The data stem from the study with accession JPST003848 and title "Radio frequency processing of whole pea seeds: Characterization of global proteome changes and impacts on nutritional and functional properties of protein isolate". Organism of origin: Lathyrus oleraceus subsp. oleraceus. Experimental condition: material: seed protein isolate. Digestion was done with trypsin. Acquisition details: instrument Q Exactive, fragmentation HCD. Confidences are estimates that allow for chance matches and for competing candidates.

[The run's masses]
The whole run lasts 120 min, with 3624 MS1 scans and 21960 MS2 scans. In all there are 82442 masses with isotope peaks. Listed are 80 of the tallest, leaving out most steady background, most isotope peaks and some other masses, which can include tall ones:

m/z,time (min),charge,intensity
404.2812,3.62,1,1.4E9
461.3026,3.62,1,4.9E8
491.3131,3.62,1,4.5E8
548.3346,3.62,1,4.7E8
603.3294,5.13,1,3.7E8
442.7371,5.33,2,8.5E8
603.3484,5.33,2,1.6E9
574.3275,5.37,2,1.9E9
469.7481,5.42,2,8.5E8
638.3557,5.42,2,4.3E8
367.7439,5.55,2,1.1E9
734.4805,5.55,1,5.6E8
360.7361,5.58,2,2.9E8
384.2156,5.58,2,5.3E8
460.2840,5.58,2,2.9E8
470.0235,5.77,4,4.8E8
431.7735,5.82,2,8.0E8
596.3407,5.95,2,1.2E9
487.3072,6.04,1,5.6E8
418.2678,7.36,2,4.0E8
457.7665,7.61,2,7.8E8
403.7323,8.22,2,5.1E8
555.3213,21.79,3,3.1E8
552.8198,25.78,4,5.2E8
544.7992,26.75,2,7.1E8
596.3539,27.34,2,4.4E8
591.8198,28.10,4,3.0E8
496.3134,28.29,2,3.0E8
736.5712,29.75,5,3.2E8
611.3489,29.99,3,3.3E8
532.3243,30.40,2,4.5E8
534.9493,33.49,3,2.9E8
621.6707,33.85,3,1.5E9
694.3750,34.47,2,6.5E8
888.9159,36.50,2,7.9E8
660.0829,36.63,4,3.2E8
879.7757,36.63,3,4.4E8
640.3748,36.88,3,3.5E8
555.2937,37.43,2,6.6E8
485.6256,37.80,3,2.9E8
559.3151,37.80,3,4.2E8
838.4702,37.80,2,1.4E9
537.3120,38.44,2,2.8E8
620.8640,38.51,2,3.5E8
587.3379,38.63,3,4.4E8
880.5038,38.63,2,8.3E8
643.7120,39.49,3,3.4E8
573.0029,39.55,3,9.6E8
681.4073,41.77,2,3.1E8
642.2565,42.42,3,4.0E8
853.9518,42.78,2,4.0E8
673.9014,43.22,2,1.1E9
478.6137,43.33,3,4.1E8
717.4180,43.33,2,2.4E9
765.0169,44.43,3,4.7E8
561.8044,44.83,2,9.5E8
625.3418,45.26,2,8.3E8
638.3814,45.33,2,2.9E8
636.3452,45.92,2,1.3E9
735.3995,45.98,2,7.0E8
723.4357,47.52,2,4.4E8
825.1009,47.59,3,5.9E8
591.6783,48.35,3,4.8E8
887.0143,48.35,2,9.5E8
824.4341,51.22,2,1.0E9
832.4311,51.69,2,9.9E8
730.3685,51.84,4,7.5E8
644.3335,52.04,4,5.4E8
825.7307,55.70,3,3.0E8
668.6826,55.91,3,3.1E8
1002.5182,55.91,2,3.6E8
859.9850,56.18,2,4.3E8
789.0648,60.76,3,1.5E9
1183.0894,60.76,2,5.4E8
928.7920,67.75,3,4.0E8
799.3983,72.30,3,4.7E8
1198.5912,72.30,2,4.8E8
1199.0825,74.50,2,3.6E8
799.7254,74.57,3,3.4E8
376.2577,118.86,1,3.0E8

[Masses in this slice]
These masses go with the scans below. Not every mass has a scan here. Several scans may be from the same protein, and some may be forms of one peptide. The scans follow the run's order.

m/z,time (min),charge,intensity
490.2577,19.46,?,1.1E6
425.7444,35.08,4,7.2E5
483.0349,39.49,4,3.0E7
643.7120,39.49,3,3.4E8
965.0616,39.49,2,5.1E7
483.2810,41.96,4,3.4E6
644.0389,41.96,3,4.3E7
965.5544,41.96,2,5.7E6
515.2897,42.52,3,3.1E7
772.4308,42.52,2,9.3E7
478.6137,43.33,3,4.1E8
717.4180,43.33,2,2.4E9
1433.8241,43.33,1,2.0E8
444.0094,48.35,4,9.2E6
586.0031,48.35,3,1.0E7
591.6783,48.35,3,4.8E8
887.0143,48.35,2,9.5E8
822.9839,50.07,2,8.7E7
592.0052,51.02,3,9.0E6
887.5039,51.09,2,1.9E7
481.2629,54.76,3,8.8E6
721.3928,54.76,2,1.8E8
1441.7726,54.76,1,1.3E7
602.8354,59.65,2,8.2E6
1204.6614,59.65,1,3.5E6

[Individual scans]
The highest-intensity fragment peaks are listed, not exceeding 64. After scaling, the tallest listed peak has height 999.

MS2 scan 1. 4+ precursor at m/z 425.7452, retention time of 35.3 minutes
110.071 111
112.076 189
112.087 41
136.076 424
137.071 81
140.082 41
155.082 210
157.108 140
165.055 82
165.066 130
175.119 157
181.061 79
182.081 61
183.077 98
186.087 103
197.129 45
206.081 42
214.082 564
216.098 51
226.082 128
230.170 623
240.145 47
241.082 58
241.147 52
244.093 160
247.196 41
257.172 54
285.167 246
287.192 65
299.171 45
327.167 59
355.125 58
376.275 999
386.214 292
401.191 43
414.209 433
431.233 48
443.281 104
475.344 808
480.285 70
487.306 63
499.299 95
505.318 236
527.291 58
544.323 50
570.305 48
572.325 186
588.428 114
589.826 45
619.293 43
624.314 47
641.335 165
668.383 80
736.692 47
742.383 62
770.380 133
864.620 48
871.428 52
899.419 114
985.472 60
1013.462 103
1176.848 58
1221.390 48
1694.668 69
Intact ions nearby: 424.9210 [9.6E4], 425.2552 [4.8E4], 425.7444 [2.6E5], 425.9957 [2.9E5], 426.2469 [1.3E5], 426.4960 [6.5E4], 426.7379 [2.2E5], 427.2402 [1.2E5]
Likeliest peptide: RQEINEENVIVK[TMT6plex], 0.99
Source protein: Vicilin 47k (vc-2, D3VNE2)
Explained peaks: 376.275 -> y1 | 475.344 -> y2 | 588.428 -> y3 | 285.167 -> b2 | 414.209 -> b3 | 527.291 -> b4 | 641.335 -> b5 | 770.380 -> b6 | 899.419 -> b7 | 1013.462 -> b8 | 624.314 -> b5-NH3 | 257.172 -> a2 | 386.214 -> a3 | 499.299 -> a4 | 742.383 -> a6 | 871.428 -> a7 | 985.472 -> a8 | 112.087 -> R-NH3 immonium | 230.170 -> whole tag

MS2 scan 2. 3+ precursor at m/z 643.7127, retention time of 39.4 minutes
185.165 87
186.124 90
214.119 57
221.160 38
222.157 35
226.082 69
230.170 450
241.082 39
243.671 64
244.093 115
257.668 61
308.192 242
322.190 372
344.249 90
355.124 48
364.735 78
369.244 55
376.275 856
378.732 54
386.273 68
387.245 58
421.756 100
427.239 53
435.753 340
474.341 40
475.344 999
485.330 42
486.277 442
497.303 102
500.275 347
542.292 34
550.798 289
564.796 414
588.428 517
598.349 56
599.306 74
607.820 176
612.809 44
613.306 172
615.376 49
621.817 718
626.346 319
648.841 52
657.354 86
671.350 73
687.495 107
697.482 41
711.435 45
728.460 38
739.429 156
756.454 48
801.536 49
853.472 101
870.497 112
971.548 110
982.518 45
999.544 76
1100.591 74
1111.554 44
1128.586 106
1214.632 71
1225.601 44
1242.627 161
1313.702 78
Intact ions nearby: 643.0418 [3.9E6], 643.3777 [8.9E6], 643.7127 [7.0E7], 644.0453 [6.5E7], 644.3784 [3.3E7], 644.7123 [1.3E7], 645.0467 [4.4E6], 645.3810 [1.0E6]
Compared with scan 1, the neutral mass is about 229.16 Da heavier. The peaks in common include scan 1's y1, y2 and y3. Moved by the same mass: scan 1's b4 to 756.454, b5 to 870.497, b6 to 999.544, b7 to 1128.586, b8 to 1242.627.
Likeliest peptide: [TMT6plex]-RQEINEENVIVK[TMT6plex], 0.99
Source protein: Vicilin 47k (vc-2, D3VNE2)
Explained peaks: 376.275 -> y1 | 475.344 -> y2 | 588.428 -> y3 | 687.495 -> y4 | 344.249 -> y4²⁺ | 801.536 -> y5 | 386.273 -> b1 | 257.668 -> b2²⁺ | 322.190 -> b3²⁺ | 756.454 -> b4 | 378.732 -> b4²⁺ | 870.497 -> b5 | 435.753 -> b5²⁺ | 999.544 -> b6 | 500.275 -> b6²⁺ | 1128.586 -> b7 | 564.796 -> b7²⁺ | 1242.627 -> b8 | 621.817 -> b8²⁺ | 671.350 -> b9²⁺ | 497.303 -> b2-NH3 | 626.346 -> b3-NH3 | 739.429 -> b4-NH3 | 853.472 -> b5-NH3 | 427.239 -> b5-NH3²⁺ | 982.518 -> b6-NH3 | 1111.554 -> b7-NH3 | 1225.601 -> b8-NH3 | 612.809 -> b8-H2O²⁺ | 613.306 -> b8-NH3²⁺ | 615.376 -> a3 | 728.460 -> a4 | 971.548 -> a6 | 1100.591 -> a7 | 1214.632 -> a8 | 186.124 -> NV-CO internal | 214.119 -> NV internal | 226.082 -> NE-H2O internal | 244.093 -> NE internal | 230.170 -> whole tag

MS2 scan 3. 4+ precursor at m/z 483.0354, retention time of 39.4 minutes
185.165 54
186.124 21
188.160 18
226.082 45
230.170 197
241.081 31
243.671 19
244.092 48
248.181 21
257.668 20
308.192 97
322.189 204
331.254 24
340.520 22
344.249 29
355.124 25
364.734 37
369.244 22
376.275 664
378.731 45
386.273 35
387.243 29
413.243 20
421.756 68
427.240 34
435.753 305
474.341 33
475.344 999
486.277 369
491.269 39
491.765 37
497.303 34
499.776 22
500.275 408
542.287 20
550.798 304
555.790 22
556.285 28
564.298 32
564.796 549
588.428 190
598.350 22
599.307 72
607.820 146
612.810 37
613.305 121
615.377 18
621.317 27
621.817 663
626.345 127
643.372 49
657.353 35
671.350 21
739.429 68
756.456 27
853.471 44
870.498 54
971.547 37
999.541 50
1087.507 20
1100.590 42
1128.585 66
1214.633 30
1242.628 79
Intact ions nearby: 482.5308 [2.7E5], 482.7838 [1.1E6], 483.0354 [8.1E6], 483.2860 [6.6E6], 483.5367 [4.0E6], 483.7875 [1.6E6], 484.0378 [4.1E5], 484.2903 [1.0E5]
The same neutral mass as scan 2, in a different charge state and at about the same time. Shared peaks include scan 2's b7²⁺, b8, b8²⁺, b9²⁺, y1, y2, y3 and y4²⁺.
Likeliest peptide: [TMT6plex]-RQEINEENVIVK[TMT6plex], 0.99
Source protein: Vicilin 47k (vc-2, D3VNE2)
Explained peaks: 376.275 -> y1 | 475.344 -> y2 | 588.428 -> y3 | 344.249 -> y4²⁺ | 386.273 -> b1 | 257.668 -> b2²⁺ | 643.372 -> b3 | 322.189 -> b3²⁺ | 756.456 -> b4 | 378.731 -> b4²⁺ | 870.498 -> b5 | 435.753 -> b5²⁺ | 999.541 -> b6 | 500.275 -> b6²⁺ | 1128.585 -> b7 | 564.796 -> b7²⁺ | 1242.628 -> b8 | 621.817 -> b8²⁺ | 671.350 -> b9²⁺ | 497.303 -> b2-NH3 | 626.345 -> b3-NH3 | 739.429 -> b4-NH3 | 853.471 -> b5-NH3 | 427.240 -> b5-NH3²⁺ | 491.269 -> b6-H2O²⁺ | 491.765 -> b6-NH3²⁺ | 555.790 -> b7-H2O²⁺ | 556.285 -> b7-NH3²⁺ | 612.810 -> b8-H2O²⁺ | 613.305 -> b8-NH3²⁺ | 615.377 -> a3 | 971.547 -> a6 | 1100.590 -> a7 | 1214.633 -> a8 | 226.082 -> NE-H2O internal | 244.092 -> NE internal | 230.170 -> whole tag

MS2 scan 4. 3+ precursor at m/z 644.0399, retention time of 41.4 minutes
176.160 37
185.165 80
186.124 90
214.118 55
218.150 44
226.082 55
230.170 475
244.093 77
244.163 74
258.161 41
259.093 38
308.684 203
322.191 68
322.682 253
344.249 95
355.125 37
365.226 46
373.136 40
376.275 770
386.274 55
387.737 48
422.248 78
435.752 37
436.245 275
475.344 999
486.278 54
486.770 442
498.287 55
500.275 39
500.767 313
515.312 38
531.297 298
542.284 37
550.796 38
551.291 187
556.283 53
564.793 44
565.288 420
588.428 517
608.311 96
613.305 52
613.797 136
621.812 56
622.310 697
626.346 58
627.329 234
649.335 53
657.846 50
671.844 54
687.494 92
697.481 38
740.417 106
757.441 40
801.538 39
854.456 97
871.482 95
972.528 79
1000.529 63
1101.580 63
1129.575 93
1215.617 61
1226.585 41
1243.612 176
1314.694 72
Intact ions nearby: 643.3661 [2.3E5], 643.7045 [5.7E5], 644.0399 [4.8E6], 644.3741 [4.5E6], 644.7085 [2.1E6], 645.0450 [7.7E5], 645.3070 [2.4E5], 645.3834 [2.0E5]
Against scan 2, this peptide measures about 0.98 Da heavier. The peaks in common include that scan's b1, y1, y2, y3, y4, y4²⁺ and y5. Shifted by that mass, divided by the ion's charge: that scan's b2²⁺ to 258.161, b3²⁺ to 322.682, b4 to 757.441, b5 to 871.482, b5²⁺ to 436.245.
Likeliest peptide: [TMT6plex]-RQ[Deamidated]EINEENVIVK[TMT6plex], 0.99
Source protein: Vicilin 47k (vc-2, D3VNE2)
Explained peaks: 376.275 -> y1 | 475.344 -> y2 | 588.428 -> y3 | 687.494 -> y4 | 344.249 -> y4²⁺ | 801.538 -> y5 | 386.274 -> b1 | 515.312 -> b2 | 258.161 -> b2²⁺ | 322.682 -> b3²⁺ | 757.441 -> b4 | 871.482 -> b5 | 436.245 -> b5²⁺ | 1000.529 -> b6 | 500.767 -> b6²⁺ | 1129.575 -> b7 | 565.288 -> b7²⁺ | 1243.612 -> b8 | 622.310 -> b8²⁺ | 671.844 -> b9²⁺ | 498.287 -> b2-NH3 | 626.346 -> b3-H2O | 627.329 -> b3-NH3 | 740.417 -> b4-NH3 | 854.456 -> b5-NH3 | 556.283 -> b7-H2O²⁺ | 1226.585 -> b8-NH3 | 613.305 -> b8-H2O²⁺ | 613.797 -> b8-NH3²⁺ | 972.528 -> a6 | 1101.580 -> a7 | 1215.617 -> a8 | 186.124 -> NV-CO internal | 214.118 -> NV internal | 226.082 -> NE-H2O internal | 244.093 -> NE internal | 259.093 -> Q[Deamidated]E internal | 355.125 -> NEE-H2O internal | 373.136 -> NEE internal | 230.170 -> whole tag

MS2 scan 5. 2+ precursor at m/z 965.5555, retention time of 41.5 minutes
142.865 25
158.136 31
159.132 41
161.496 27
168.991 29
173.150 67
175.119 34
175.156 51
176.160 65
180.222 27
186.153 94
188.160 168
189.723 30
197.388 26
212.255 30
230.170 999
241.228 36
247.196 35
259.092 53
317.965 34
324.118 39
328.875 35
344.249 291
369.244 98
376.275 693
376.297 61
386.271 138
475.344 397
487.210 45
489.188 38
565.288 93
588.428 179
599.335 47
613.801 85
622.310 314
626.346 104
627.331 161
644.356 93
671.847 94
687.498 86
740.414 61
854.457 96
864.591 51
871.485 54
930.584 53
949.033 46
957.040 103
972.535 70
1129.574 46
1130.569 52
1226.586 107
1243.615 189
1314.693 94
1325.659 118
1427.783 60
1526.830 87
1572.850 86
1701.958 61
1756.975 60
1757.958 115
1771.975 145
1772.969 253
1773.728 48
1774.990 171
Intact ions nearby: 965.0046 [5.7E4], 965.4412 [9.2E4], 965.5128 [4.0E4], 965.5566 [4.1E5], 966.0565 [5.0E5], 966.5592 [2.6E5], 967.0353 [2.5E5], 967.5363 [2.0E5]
Same neutral mass as scan 4, at another charge and at about the same time. Shared peaks include that scan's b7²⁺, b8, b8²⁺, b9²⁺, y1, y2, y3 and y4.
Likeliest peptide: [TMT6plex]-RQ[Deamidated]EINEENVIVK[TMT6plex], 0.95
Source protein: Vicilin 47k (vc-2, D3VNE2)
Explained peaks: 376.275 -> y1 | 475.344 -> y2 | 588.428 -> y3 | 687.498 -> y4 | 930.584 -> y6 | 386.271 -> b1 | 644.356 -> b3 | 871.485 -> b5 | 1129.574 -> b7 | 565.288 -> b7²⁺ | 1243.615 -> b8 | 622.310 -> b8²⁺ | 671.847 -> b9²⁺ | 1526.830 -> y11-H2O | 626.346 -> b3-H2O | 627.331 -> b3-NH3 | 740.414 -> b4-NH3 | 854.457 -> b5-NH3 | 1226.586 -> b8-NH3 | 613.801 -> b8-NH3²⁺ | 1325.659 -> b9-NH3 | 957.040 -> precursor-NH3²⁺ | 259.092 -> Q[Deamidated]E internal | 230.170 -> whole tag | 1130.569 -> b7 M+1

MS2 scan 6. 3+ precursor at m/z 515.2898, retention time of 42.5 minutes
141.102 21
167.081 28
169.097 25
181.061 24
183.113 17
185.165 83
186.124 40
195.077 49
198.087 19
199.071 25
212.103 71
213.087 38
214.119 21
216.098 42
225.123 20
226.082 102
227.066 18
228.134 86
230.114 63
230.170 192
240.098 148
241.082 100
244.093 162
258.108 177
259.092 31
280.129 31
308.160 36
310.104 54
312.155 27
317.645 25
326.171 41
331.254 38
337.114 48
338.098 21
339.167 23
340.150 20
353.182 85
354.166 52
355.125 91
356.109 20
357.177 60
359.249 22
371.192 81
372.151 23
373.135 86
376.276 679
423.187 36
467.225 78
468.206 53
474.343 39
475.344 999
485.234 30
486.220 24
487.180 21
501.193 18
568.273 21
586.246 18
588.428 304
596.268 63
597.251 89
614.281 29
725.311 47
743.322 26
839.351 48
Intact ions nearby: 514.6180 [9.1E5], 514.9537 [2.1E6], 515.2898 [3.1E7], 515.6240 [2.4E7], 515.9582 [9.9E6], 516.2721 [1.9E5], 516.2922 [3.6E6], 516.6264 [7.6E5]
Relative to scan 1, this peptide measures about 156.10 Da lighter. Shared peaks include that scan's y1, y2 and y3. Shifted by that mass: that scan's b3 to 258.108 (b2 here), b4 to 371.192 (b3 here), b5 to 485.234 (b4 here), b6 to 614.281 (b5 here), b7 to 743.322 (b6 here).
Likeliest peptide: QEINEENVIVK[TMT6plex], 0.99
Source protein: Vicilin 47k (vc-2, D3VNE2)
Explained peaks: 376.276 -> y1 | 475.344 -> y2 | 588.428 -> y3 | 258.108 -> b2 | 371.192 -> b3 | 485.234 -> b4 | 614.281 -> b5 | 743.322 -> b6 | 359.249 -> y1-NH3 | 240.098 -> b2-H2O | 241.082 -> b2-NH3 | 353.182 -> b3-H2O | 354.166 -> b3-NH3 | 467.225 -> b4-H2O | 468.206 -> b4-NH3 | 596.268 -> b5-H2O | 597.251 -> b5-NH3 | 725.311 -> b6-H2O | 839.351 -> b7-H2O | 230.114 -> a2 | 186.124 -> NV-CO internal | 214.119 -> NV internal | 216.098 -> NE-CO internal | 226.082 -> NE-H2O internal | 228.134 -> IN internal | 244.093 -> NE internal | 259.092 -> EE internal | 339.167 -> EIN-H2O internal | 355.125 -> NEE-H2O internal | 357.177 -> EIN internal | 373.135 -> NEE internal | 486.220 -> EINE internal | 487.180 -> NEEN internal | 230.170 -> whole tag

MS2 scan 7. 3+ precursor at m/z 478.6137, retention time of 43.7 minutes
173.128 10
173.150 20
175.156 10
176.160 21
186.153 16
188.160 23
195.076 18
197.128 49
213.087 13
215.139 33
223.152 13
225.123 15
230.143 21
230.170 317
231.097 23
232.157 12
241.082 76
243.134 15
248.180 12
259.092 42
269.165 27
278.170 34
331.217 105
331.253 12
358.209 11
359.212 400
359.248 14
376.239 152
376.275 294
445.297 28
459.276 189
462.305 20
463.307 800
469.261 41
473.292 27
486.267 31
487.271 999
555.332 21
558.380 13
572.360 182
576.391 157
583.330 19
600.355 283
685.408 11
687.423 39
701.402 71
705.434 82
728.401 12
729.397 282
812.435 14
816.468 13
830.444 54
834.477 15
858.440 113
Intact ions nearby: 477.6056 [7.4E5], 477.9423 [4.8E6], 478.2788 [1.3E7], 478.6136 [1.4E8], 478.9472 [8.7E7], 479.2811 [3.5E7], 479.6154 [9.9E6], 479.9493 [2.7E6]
Likeliest peptide: [TMT6plex]-EQIEELSK[TMT6plex], 0.99
Source protein: Vicilin 47k (vc-2, D3VNE2)
Explained peaks: 376.275 -> y1 | 463.307 -> y2 | 232.157 -> y2²⁺ | 576.391 -> y3 | 705.434 -> y4 | 834.477 -> y5 | 359.212 -> b1 | 487.271 -> b2 | 600.355 -> b3 | 729.397 -> b4 | 858.440 -> b5 | 359.248 -> y1-NH3 | 445.297 -> y2-H2O | 223.152 -> y2-H2O²⁺ | 558.380 -> y3-H2O | 687.423 -> y4-H2O | 816.468 -> y5-H2O | 469.261 -> b2-H2O | 583.330 -> b3-NH3 | 331.217 -> a1 | 459.276 -> a2 | 572.360 -> a3 | 701.402 -> a4 | 830.444 -> a5 | 215.139 -> IE-CO internal | 225.123 -> IE-H2O internal | 231.097 -> EE-CO internal | 241.082 -> EE-H2O internal | 243.134 -> IE internal | 259.092 -> EE internal | 230.170 -> whole tag

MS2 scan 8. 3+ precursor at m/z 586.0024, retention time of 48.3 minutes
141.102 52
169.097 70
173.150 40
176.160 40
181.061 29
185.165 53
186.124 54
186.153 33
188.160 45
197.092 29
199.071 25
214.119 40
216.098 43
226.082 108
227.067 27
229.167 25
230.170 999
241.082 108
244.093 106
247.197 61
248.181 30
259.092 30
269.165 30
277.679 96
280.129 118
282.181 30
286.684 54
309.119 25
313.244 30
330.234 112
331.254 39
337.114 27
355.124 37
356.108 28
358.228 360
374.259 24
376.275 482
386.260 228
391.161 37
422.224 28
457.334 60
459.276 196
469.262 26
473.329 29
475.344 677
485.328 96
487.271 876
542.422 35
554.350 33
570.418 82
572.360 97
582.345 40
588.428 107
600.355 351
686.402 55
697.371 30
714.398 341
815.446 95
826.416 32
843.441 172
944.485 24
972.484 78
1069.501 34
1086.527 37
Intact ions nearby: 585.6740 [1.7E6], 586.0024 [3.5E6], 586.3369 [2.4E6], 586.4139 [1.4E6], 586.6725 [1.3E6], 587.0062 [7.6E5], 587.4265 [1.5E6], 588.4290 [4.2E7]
Relative to scan 6, the neutral mass is about 212.14 Da heavier. Recurring here: scan 6's y1, y2 and y3.
Likeliest peptide: [TMT6plex]-QEINEEN[Ammonia-loss]VIVK[TMT6plex], 0.70
Source protein: Vicilin 47k (vc-2, D3VNE2), if the peptide is right
Explained peaks: 376.275 -> y1 | 475.344 -> y2 | 588.428 -> y3 | 358.228 -> b1 | 487.271 -> b2 | 600.355 -> b3 | 714.398 -> b4 | 843.441 -> b5 | 972.484 -> b6 | 1069.501 -> b7 | 457.334 -> y2-H2O | 570.418 -> y3-H2O | 469.262 -> b2-H2O | 582.345 -> b3-H2O | 697.371 -> b4-NH3 | 826.416 -> b5-NH3 | 330.234 -> a1 | 459.276 -> a2 | 572.360 -> a3 | 686.402 -> a4 | 815.446 -> a5 | 944.485 -> a6 | 169.097 -> N[Ammonia-loss]V-CO internal | 197.092 -> N[Ammonia-loss]V internal | 199.071 -> EN[Ammonia-loss]-CO internal | 216.098 -> NE-CO internal | 226.082 -> NE-H2O internal | 227.067 -> EN[Ammonia-loss] internal | 241.082 -> EE-H2O internal | 244.093 -> NE internal | 259.092 -> EE internal | 356.108 -> EEN[Ammonia-loss] internal | 230.170 -> whole tag

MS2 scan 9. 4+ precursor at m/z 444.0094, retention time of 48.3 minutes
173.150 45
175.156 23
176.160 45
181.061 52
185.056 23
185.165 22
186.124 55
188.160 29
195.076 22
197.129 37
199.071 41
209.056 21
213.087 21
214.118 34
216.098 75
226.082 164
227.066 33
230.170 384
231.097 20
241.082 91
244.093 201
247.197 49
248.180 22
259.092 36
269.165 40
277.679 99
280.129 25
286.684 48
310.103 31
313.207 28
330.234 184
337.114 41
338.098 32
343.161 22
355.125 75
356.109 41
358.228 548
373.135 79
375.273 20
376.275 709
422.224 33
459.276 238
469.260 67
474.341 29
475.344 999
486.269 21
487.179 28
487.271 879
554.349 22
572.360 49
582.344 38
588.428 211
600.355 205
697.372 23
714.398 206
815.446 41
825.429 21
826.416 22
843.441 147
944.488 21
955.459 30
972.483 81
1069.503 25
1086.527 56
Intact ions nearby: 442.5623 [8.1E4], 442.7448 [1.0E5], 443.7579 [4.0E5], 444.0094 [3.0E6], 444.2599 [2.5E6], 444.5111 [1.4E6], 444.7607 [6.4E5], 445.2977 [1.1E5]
Relative to scan 6, this peptide measures about 229.16 Da heavier. Shared peaks include scan 6's y1, y2 and y3. Shifted by that mass: that scan's b2 to 487.271, b3 to 600.355, b4 to 714.398, b5 to 843.441, b6 to 972.483.
Likeliest peptide: [TMT6plex]-QEINEENVIVK[TMT6plex], 0.99
Source protein: Vicilin 47k (vc-2, D3VNE2)
Explained peaks: 376.275 -> y1 | 475.344 -> y2 | 588.428 -> y3 | 358.228 -> b1 | 487.271 -> b2 | 600.355 -> b3 | 714.398 -> b4 | 843.441 -> b5 | 972.483 -> b6 | 1086.527 -> b7 | 469.260 -> b2-H2O | 582.344 -> b3-H2O | 697.372 -> b4-NH3 | 825.429 -> b5-H2O | 826.416 -> b5-NH3 | 955.459 -> b6-NH3 | 1069.503 -> b7-NH3 | 330.234 -> a1 | 459.276 -> a2 | 572.360 -> a3 | 815.446 -> a5 | 944.488 -> a6 | 186.124 -> NV-CO internal | 214.118 -> NV internal | 216.098 -> NE-CO internal | 226.082 -> NE-H2O internal | 231.097 -> EE-CO internal | 241.082 -> EE-H2O internal | 244.093 -> NE internal | 259.092 -> EE internal | 343.161 -> ENV internal | 355.125 -> NEE-H2O internal | 373.135 -> NEE internal | 487.179 -> NEEN internal | 230.170 -> whole tag

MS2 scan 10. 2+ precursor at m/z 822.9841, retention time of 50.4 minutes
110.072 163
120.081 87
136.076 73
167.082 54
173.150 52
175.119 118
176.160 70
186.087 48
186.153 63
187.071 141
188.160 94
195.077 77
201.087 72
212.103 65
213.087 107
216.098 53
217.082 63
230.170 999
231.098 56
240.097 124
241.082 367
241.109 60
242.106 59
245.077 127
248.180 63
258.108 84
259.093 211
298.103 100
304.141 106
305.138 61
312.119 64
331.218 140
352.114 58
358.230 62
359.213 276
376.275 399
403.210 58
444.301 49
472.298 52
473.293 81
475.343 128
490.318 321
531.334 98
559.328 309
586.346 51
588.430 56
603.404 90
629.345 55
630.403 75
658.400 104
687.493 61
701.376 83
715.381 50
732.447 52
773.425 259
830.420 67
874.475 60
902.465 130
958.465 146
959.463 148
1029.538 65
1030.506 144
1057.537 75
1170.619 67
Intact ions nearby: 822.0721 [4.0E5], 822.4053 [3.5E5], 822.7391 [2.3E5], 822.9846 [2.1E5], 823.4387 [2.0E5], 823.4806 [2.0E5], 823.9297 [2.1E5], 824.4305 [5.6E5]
Compared with scan 1, this peptide measures about 55.00 Da lighter. Shared peaks include scan 1's y1, y2 and y3. Shifted by that mass: that scan's b3 to 359.213 (b1 here), b4 to 472.298 (b2 here), b5 to 586.346 (b3 here), b6 to 715.381 (b4 here), b8 to 958.465 (b6 here).
Likeliest peptide: [TMT6plex]-EINEENVIVK[TMT6plex], 0.99
Source protein: Vicilin 47k (vc-2, D3VNE2)
Explained peaks: 376.275 -> y1 | 475.343 -> y2 | 588.430 -> y3 | 687.493 -> y4 | 359.213 -> b1 | 472.298 -> b2 | 586.346 -> b3 | 715.381 -> b4 | 958.465 -> b6 | 1057.537 -> b7 | 1170.619 -> b8 | 331.218 -> a1 | 444.301 -> a2 | 1029.538 -> a7 | 230.170 -> whole tag | 959.463 -> b6 M+1

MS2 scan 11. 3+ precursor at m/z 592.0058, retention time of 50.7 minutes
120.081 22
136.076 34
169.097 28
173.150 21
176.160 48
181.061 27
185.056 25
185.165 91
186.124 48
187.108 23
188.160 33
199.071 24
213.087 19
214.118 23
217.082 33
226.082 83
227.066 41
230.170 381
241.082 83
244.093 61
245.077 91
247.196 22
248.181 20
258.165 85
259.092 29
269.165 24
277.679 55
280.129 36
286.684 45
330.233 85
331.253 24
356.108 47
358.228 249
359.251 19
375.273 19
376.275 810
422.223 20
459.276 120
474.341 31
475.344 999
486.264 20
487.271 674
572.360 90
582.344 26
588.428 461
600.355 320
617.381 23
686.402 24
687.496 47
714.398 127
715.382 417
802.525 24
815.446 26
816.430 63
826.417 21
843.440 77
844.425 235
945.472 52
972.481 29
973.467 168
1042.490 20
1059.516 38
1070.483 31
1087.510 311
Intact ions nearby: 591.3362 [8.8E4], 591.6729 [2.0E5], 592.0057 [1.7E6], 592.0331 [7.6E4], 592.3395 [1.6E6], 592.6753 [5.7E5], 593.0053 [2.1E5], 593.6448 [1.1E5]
Compared with scan 9, the neutral mass is about 0.99 Da heavier. The peaks in common include that scan's b2, b3, b4, b5, b6, y1, y2 and y3. Shifted by that mass: scan 9's b7 to 1087.510.
Likeliest peptide: [TMT6plex]-QEINEEN[Deamidated]VIVK[TMT6plex], 0.85 or [TMT6plex]-QEIN[Deamidated]EENVIVK[TMT6plex], 0.15
Source protein: Vicilin 47k (vc-2, D3VNE2)
Explained peaks (top candidate): 376.275 -> y1 | 475.344 -> y2 | 588.428 -> y3 | 687.496 -> y4 | 802.525 -> y5 | 358.228 -> b1 | 487.271 -> b2 | 600.355 -> b3 | 714.398 -> b4 | 843.440 -> b5 | 972.481 -> b6 | 1087.510 -> b7 | 359.251 -> y1-NH3 | 582.344 -> b3-H2O | 826.417 -> b5-NH3 | 1070.483 -> b7-NH3 | 330.233 -> a1 | 459.276 -> a2 | 572.360 -> a3 | 686.402 -> a4 | 815.446 -> a5 | 1059.516 -> a7 | 217.082 -> EN[Deamidated]-CO internal | 226.082 -> NE-H2O internal | 227.066 -> EN[Deamidated]-H2O internal | 241.082 -> EE-H2O internal | 244.093 -> NE internal | 245.077 -> EN[Deamidated] internal | 259.092 -> EE internal | 230.170 -> whole tag

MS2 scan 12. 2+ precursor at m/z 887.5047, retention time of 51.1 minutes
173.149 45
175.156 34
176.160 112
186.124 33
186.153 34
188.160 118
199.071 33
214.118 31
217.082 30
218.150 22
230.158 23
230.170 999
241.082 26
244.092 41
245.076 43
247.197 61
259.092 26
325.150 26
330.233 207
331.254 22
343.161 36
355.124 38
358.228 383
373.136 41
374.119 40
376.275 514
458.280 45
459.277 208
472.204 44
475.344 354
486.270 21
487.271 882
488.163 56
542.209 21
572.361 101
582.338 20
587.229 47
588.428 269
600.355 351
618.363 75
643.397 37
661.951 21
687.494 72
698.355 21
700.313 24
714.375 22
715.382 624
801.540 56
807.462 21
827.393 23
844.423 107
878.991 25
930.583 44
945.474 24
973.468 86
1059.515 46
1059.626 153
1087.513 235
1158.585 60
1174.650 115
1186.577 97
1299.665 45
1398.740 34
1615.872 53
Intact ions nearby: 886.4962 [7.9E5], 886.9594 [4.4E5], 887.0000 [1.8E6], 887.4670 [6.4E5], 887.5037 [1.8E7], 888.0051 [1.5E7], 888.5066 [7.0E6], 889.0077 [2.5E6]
The same neutral mass as scan 11, at another charge and at about the same time. A modification may sit on another residue here, which would move the fragments between the two sites. Recurring here: that scan's b1, b2, b3, b7, y1, y2, y3 and y4.
Likeliest peptide: [TMT6plex]-QEIN[Deamidated]EENVIVK[TMT6plex], 0.99
Source protein: Vicilin 47k (vc-2, D3VNE2)
Explained peaks: 376.275 -> y1 | 475.344 -> y2 | 588.428 -> y3 | 687.494 -> y4 | 801.540 -> y5 | 930.583 -> y6 | 1059.626 -> y7 | 1174.650 -> y8 | 358.228 -> b1 | 487.271 -> b2 | 600.355 -> b3 | 715.382 -> b4 | 844.423 -> b5 | 973.468 -> b6 | 1087.513 -> b7 | 1186.577 -> b8 | 1299.665 -> b9 | 1398.740 -> b10 | 698.355 -> b4-NH3 | 827.393 -> b5-NH3 | 330.233 -> a1 | 459.277 -> a2 | 572.361 -> a3 | 945.474 -> a6 | 1059.515 -> a7 | 1158.585 -> a8 | 878.991 -> precursor-NH3²⁺ | 186.124 -> NV-CO internal | 214.118 -> NV internal | 217.082 -> N[Deamidated]E-CO internal | 241.082 -> EE-H2O internal | 244.092 -> EN internal | 245.076 -> N[Deamidated]E internal | 259.092 -> EE internal | 325.150 -> ENV-H2O internal | 343.161 -> ENV internal | 355.124 -> EEN-H2O internal | 373.136 -> EEN internal | 374.119 -> N[Deamidated]EE internal | 472.204 -> EENV internal | 488.163 -> N[Deamidated]EEN internal | 230.170 -> whole tag

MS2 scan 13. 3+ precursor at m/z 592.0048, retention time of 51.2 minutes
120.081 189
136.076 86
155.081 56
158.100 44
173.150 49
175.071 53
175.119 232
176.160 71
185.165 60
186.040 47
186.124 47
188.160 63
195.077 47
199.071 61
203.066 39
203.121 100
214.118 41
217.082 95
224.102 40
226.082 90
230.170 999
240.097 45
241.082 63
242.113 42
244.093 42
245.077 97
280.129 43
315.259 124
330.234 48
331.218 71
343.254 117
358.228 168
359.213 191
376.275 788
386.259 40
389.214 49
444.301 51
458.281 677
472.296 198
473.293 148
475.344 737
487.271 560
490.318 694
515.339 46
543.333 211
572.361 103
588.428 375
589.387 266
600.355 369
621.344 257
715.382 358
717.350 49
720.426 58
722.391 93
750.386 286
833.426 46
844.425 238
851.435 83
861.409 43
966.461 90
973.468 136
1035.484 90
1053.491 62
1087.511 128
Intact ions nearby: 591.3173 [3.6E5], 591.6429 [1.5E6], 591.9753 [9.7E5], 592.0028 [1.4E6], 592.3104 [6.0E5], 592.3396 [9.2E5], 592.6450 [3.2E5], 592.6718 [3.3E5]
The same neutral mass as scan 12, at another charge and at about the same time. Recurring here: that scan's b3, b4, b5, b6, b7, y1, y2 and y3.
Likeliest peptide: [TMT6plex]-QEIN[Deamidated]EENVIVK[TMT6plex], 0.99
Source protein: Vicilin 47k (vc-2, D3VNE2)
Explained peaks: 376.275 -> y1 | 475.344 -> y2 | 588.428 -> y3 | 358.228 -> b1 | 487.271 -> b2 | 600.355 -> b3 | 715.382 -> b4 | 844.425 -> b5 | 973.468 -> b6 | 1087.511 -> b7 | 330.234 -> a1 | 572.361 -> a3 | 230.170 -> whole tag

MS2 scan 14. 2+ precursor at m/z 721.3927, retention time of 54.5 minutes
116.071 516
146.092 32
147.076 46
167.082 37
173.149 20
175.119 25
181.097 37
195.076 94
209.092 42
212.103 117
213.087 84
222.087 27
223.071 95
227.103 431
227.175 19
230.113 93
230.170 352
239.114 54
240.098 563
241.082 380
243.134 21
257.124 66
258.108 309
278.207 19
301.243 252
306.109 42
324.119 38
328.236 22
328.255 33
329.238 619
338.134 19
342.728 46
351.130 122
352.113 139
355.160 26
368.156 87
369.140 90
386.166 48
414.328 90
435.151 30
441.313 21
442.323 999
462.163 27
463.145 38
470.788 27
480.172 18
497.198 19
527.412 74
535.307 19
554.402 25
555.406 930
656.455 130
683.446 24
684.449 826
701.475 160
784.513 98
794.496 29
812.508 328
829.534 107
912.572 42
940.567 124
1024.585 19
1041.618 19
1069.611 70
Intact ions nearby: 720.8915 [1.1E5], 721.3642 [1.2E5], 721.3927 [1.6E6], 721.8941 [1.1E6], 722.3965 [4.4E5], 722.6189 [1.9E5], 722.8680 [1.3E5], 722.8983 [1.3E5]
Likeliest peptide: [TMT6plex]-VLLEQQEQEP, 0.99
Source protein: Vicilin 47k (vc-2, D3VNE2)
Explained peaks: 116.071 -> y1 | 329.238 -> b1 | 442.323 -> b2 | 555.406 -> b3 | 684.449 -> b4 | 812.508 -> b5 | 940.567 -> b6 | 1069.611 -> b7 | 227.103 -> y2-H2O | 355.160 -> y3-H2O | 794.496 -> b5-H2O | 301.243 -> a1 | 414.328 -> a2 | 527.412 -> a3 | 656.455 -> a4 | 784.513 -> a5 | 912.572 -> a6 | 1041.618 -> a7 | 227.175 -> LL internal | 230.113 -> EQ-CO internal | 240.098 -> EQ-H2O internal | 243.134 -> LE internal | 257.124 -> QQ internal | 258.108 -> EQ internal | 368.156 -> EQQ-H2O internal | 386.166 -> EQQ internal | 230.170 -> whole tag

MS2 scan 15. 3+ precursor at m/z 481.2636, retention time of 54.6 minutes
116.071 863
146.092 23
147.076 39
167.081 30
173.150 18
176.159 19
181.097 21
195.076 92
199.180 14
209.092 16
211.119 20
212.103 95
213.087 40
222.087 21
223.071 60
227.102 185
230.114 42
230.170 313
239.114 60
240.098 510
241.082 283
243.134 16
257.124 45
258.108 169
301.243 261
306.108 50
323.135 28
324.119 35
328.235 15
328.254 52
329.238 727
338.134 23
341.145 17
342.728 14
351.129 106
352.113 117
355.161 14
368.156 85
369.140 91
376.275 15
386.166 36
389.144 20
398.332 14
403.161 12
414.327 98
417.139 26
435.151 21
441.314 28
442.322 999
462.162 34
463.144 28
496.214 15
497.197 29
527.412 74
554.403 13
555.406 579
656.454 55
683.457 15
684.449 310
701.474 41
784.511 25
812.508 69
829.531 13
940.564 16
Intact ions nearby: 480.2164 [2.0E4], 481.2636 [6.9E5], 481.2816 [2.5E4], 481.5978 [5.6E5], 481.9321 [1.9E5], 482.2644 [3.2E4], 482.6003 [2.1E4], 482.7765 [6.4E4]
Same neutral mass as scan 14, in a different charge state and at about the same time. Shared peaks include scan 14's b1, b2, b3, b4, b5, b6 and y1.
Likeliest peptide: [TMT6plex]-VLLEQQEQEP, 0.99
Source protein: Vicilin 47k (vc-2, D3VNE2)
Explained peaks: 116.071 -> y1 | 329.238 -> b1 | 442.322 -> b2 | 555.406 -> b3 | 684.449 -> b4 | 812.508 -> b5 | 940.564 -> b6 | 227.102 -> y2-H2O | 355.161 -> y3-H2O | 301.243 -> a1 | 414.327 -> a2 | 527.412 -> a3 | 656.454 -> a4 | 784.511 -> a5 | 230.114 -> EQ-CO internal | 240.098 -> EQ-H2O internal | 243.134 -> LE internal | 257.124 -> QQ internal | 258.108 -> EQ internal | 368.156 -> EQQ-H2O internal | 386.166 -> EQQ internal | 230.170 -> whole tag

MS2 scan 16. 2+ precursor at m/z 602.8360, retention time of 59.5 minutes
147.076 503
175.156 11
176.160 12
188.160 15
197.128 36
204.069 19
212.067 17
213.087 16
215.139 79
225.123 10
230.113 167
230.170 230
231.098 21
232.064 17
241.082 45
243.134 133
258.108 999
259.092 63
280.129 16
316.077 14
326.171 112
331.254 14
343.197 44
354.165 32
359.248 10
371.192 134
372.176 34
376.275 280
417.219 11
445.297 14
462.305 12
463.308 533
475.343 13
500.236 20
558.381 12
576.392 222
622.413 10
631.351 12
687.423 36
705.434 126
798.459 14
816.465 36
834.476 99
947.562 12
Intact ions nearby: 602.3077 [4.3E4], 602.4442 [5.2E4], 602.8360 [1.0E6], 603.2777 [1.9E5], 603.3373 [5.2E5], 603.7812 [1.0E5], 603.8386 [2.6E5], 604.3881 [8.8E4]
Compared with scan 7, this peptide measures about 229.16 Da lighter. The peaks in common include that scan's y1, y2, y3, y4 and y5. Moved by the same mass: that scan's b2 to 258.108, b3 to 371.192, b4 to 500.236.
Likeliest peptide: EQIEELSK[TMT6plex], 0.99
Source protein: Vicilin 47k (vc-2, D3VNE2)
Explained peaks: 376.275 -> y1 | 463.308 -> y2 | 576.392 -> y3 | 705.434 -> y4 | 834.476 -> y5 | 947.562 -> y6 | 258.108 -> b2 | 371.192 -> b3 | 500.236 -> b4 | 359.248 -> y1-NH3 | 445.297 -> y2-H2O | 558.381 -> y3-H2O | 687.423 -> y4-H2O | 816.465 -> y5-H2O | 241.082 -> b2-NH3 | 354.165 -> b3-NH3 | 230.113 -> a2 | 343.197 -> a3 | 215.139 -> IE-CO internal | 225.123 -> IE-H2O internal | 231.098 -> EE-CO internal | 243.134 -> IE internal | 259.092 -> EE internal | 372.176 -> IEE internal | 230.170 -> whole tag

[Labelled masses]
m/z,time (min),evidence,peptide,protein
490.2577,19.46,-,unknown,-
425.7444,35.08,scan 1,RQEINEENVIVK[TMT6plex],vc-2
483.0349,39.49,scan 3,[TMT6plex]-RQEINEENVIVK[TMT6plex],vc-2
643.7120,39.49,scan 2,[TMT6plex]-RQEINEENVIVK[TMT6plex],vc-2
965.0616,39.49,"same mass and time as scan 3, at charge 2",[TMT6plex]-RQEINEENVIVK[TMT6plex],vc-2
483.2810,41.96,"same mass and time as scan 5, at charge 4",[TMT6plex]-RQ[Deamidated]EINEENVIVK[TMT6plex],vc-2
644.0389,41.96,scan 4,[TMT6plex]-RQ[Deamidated]EINEENVIVK[TMT6plex],vc-2
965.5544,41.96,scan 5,[TMT6plex]-RQ[Deamidated]EINEENVIVK[TMT6plex],vc-2
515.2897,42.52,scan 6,QEINEENVIVK[TMT6plex],vc-2
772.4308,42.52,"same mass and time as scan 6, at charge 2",QEINEENVIVK[TMT6plex],vc-2
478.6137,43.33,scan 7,[TMT6plex]-EQIEELSK[TMT6plex],vc-2
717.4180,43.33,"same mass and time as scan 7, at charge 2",[TMT6plex]-EQIEELSK[TMT6plex],vc-2
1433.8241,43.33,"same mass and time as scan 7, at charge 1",[TMT6plex]-EQIEELSK[TMT6plex],vc-2
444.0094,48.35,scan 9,[TMT6plex]-QEINEENVIVK[TMT6plex],vc-2
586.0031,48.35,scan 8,[TMT6plex]-QEINEEN[Ammonia-loss]VIVK[TMT6plex] (uncertain),"vc-2, if the peptide is right"
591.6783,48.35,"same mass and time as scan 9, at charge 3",[TMT6plex]-QEINEENVIVK[TMT6plex],vc-2
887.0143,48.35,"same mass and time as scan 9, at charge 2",[TMT6plex]-QEINEENVIVK[TMT6plex],vc-2
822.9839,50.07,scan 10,[TMT6plex]-EINEENVIVK[TMT6plex],vc-2
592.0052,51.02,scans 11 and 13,[TMT6plex]-QEIN[Deamidated]EENVIVK[TMT6plex],vc-2
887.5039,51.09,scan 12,[TMT6plex]-QEIN[Deamidated]EENVIVK[TMT6plex],vc-2
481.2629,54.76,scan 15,[TMT6plex]-VLLEQQEQEP,vc-2
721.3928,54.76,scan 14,[TMT6plex]-VLLEQQEQEP,vc-2
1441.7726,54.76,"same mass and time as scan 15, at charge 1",[TMT6plex]-VLLEQQEQEP,vc-2
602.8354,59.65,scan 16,EQIEELSK[TMT6plex],vc-2
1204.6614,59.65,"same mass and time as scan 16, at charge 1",EQIEELSK[TMT6plex],vc-2

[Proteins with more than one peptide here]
- Scans 1, 2, 3, 4, 5, 6, 7, 9, 10, 11, 12, 13, 14, 15 and 16: 5 peptides of Vicilin 47k (vc-2, D3VNE2). These scans cover residues 192-201, 211-222 and 226-233 of its 438 residues. Scan 8 may belong here too.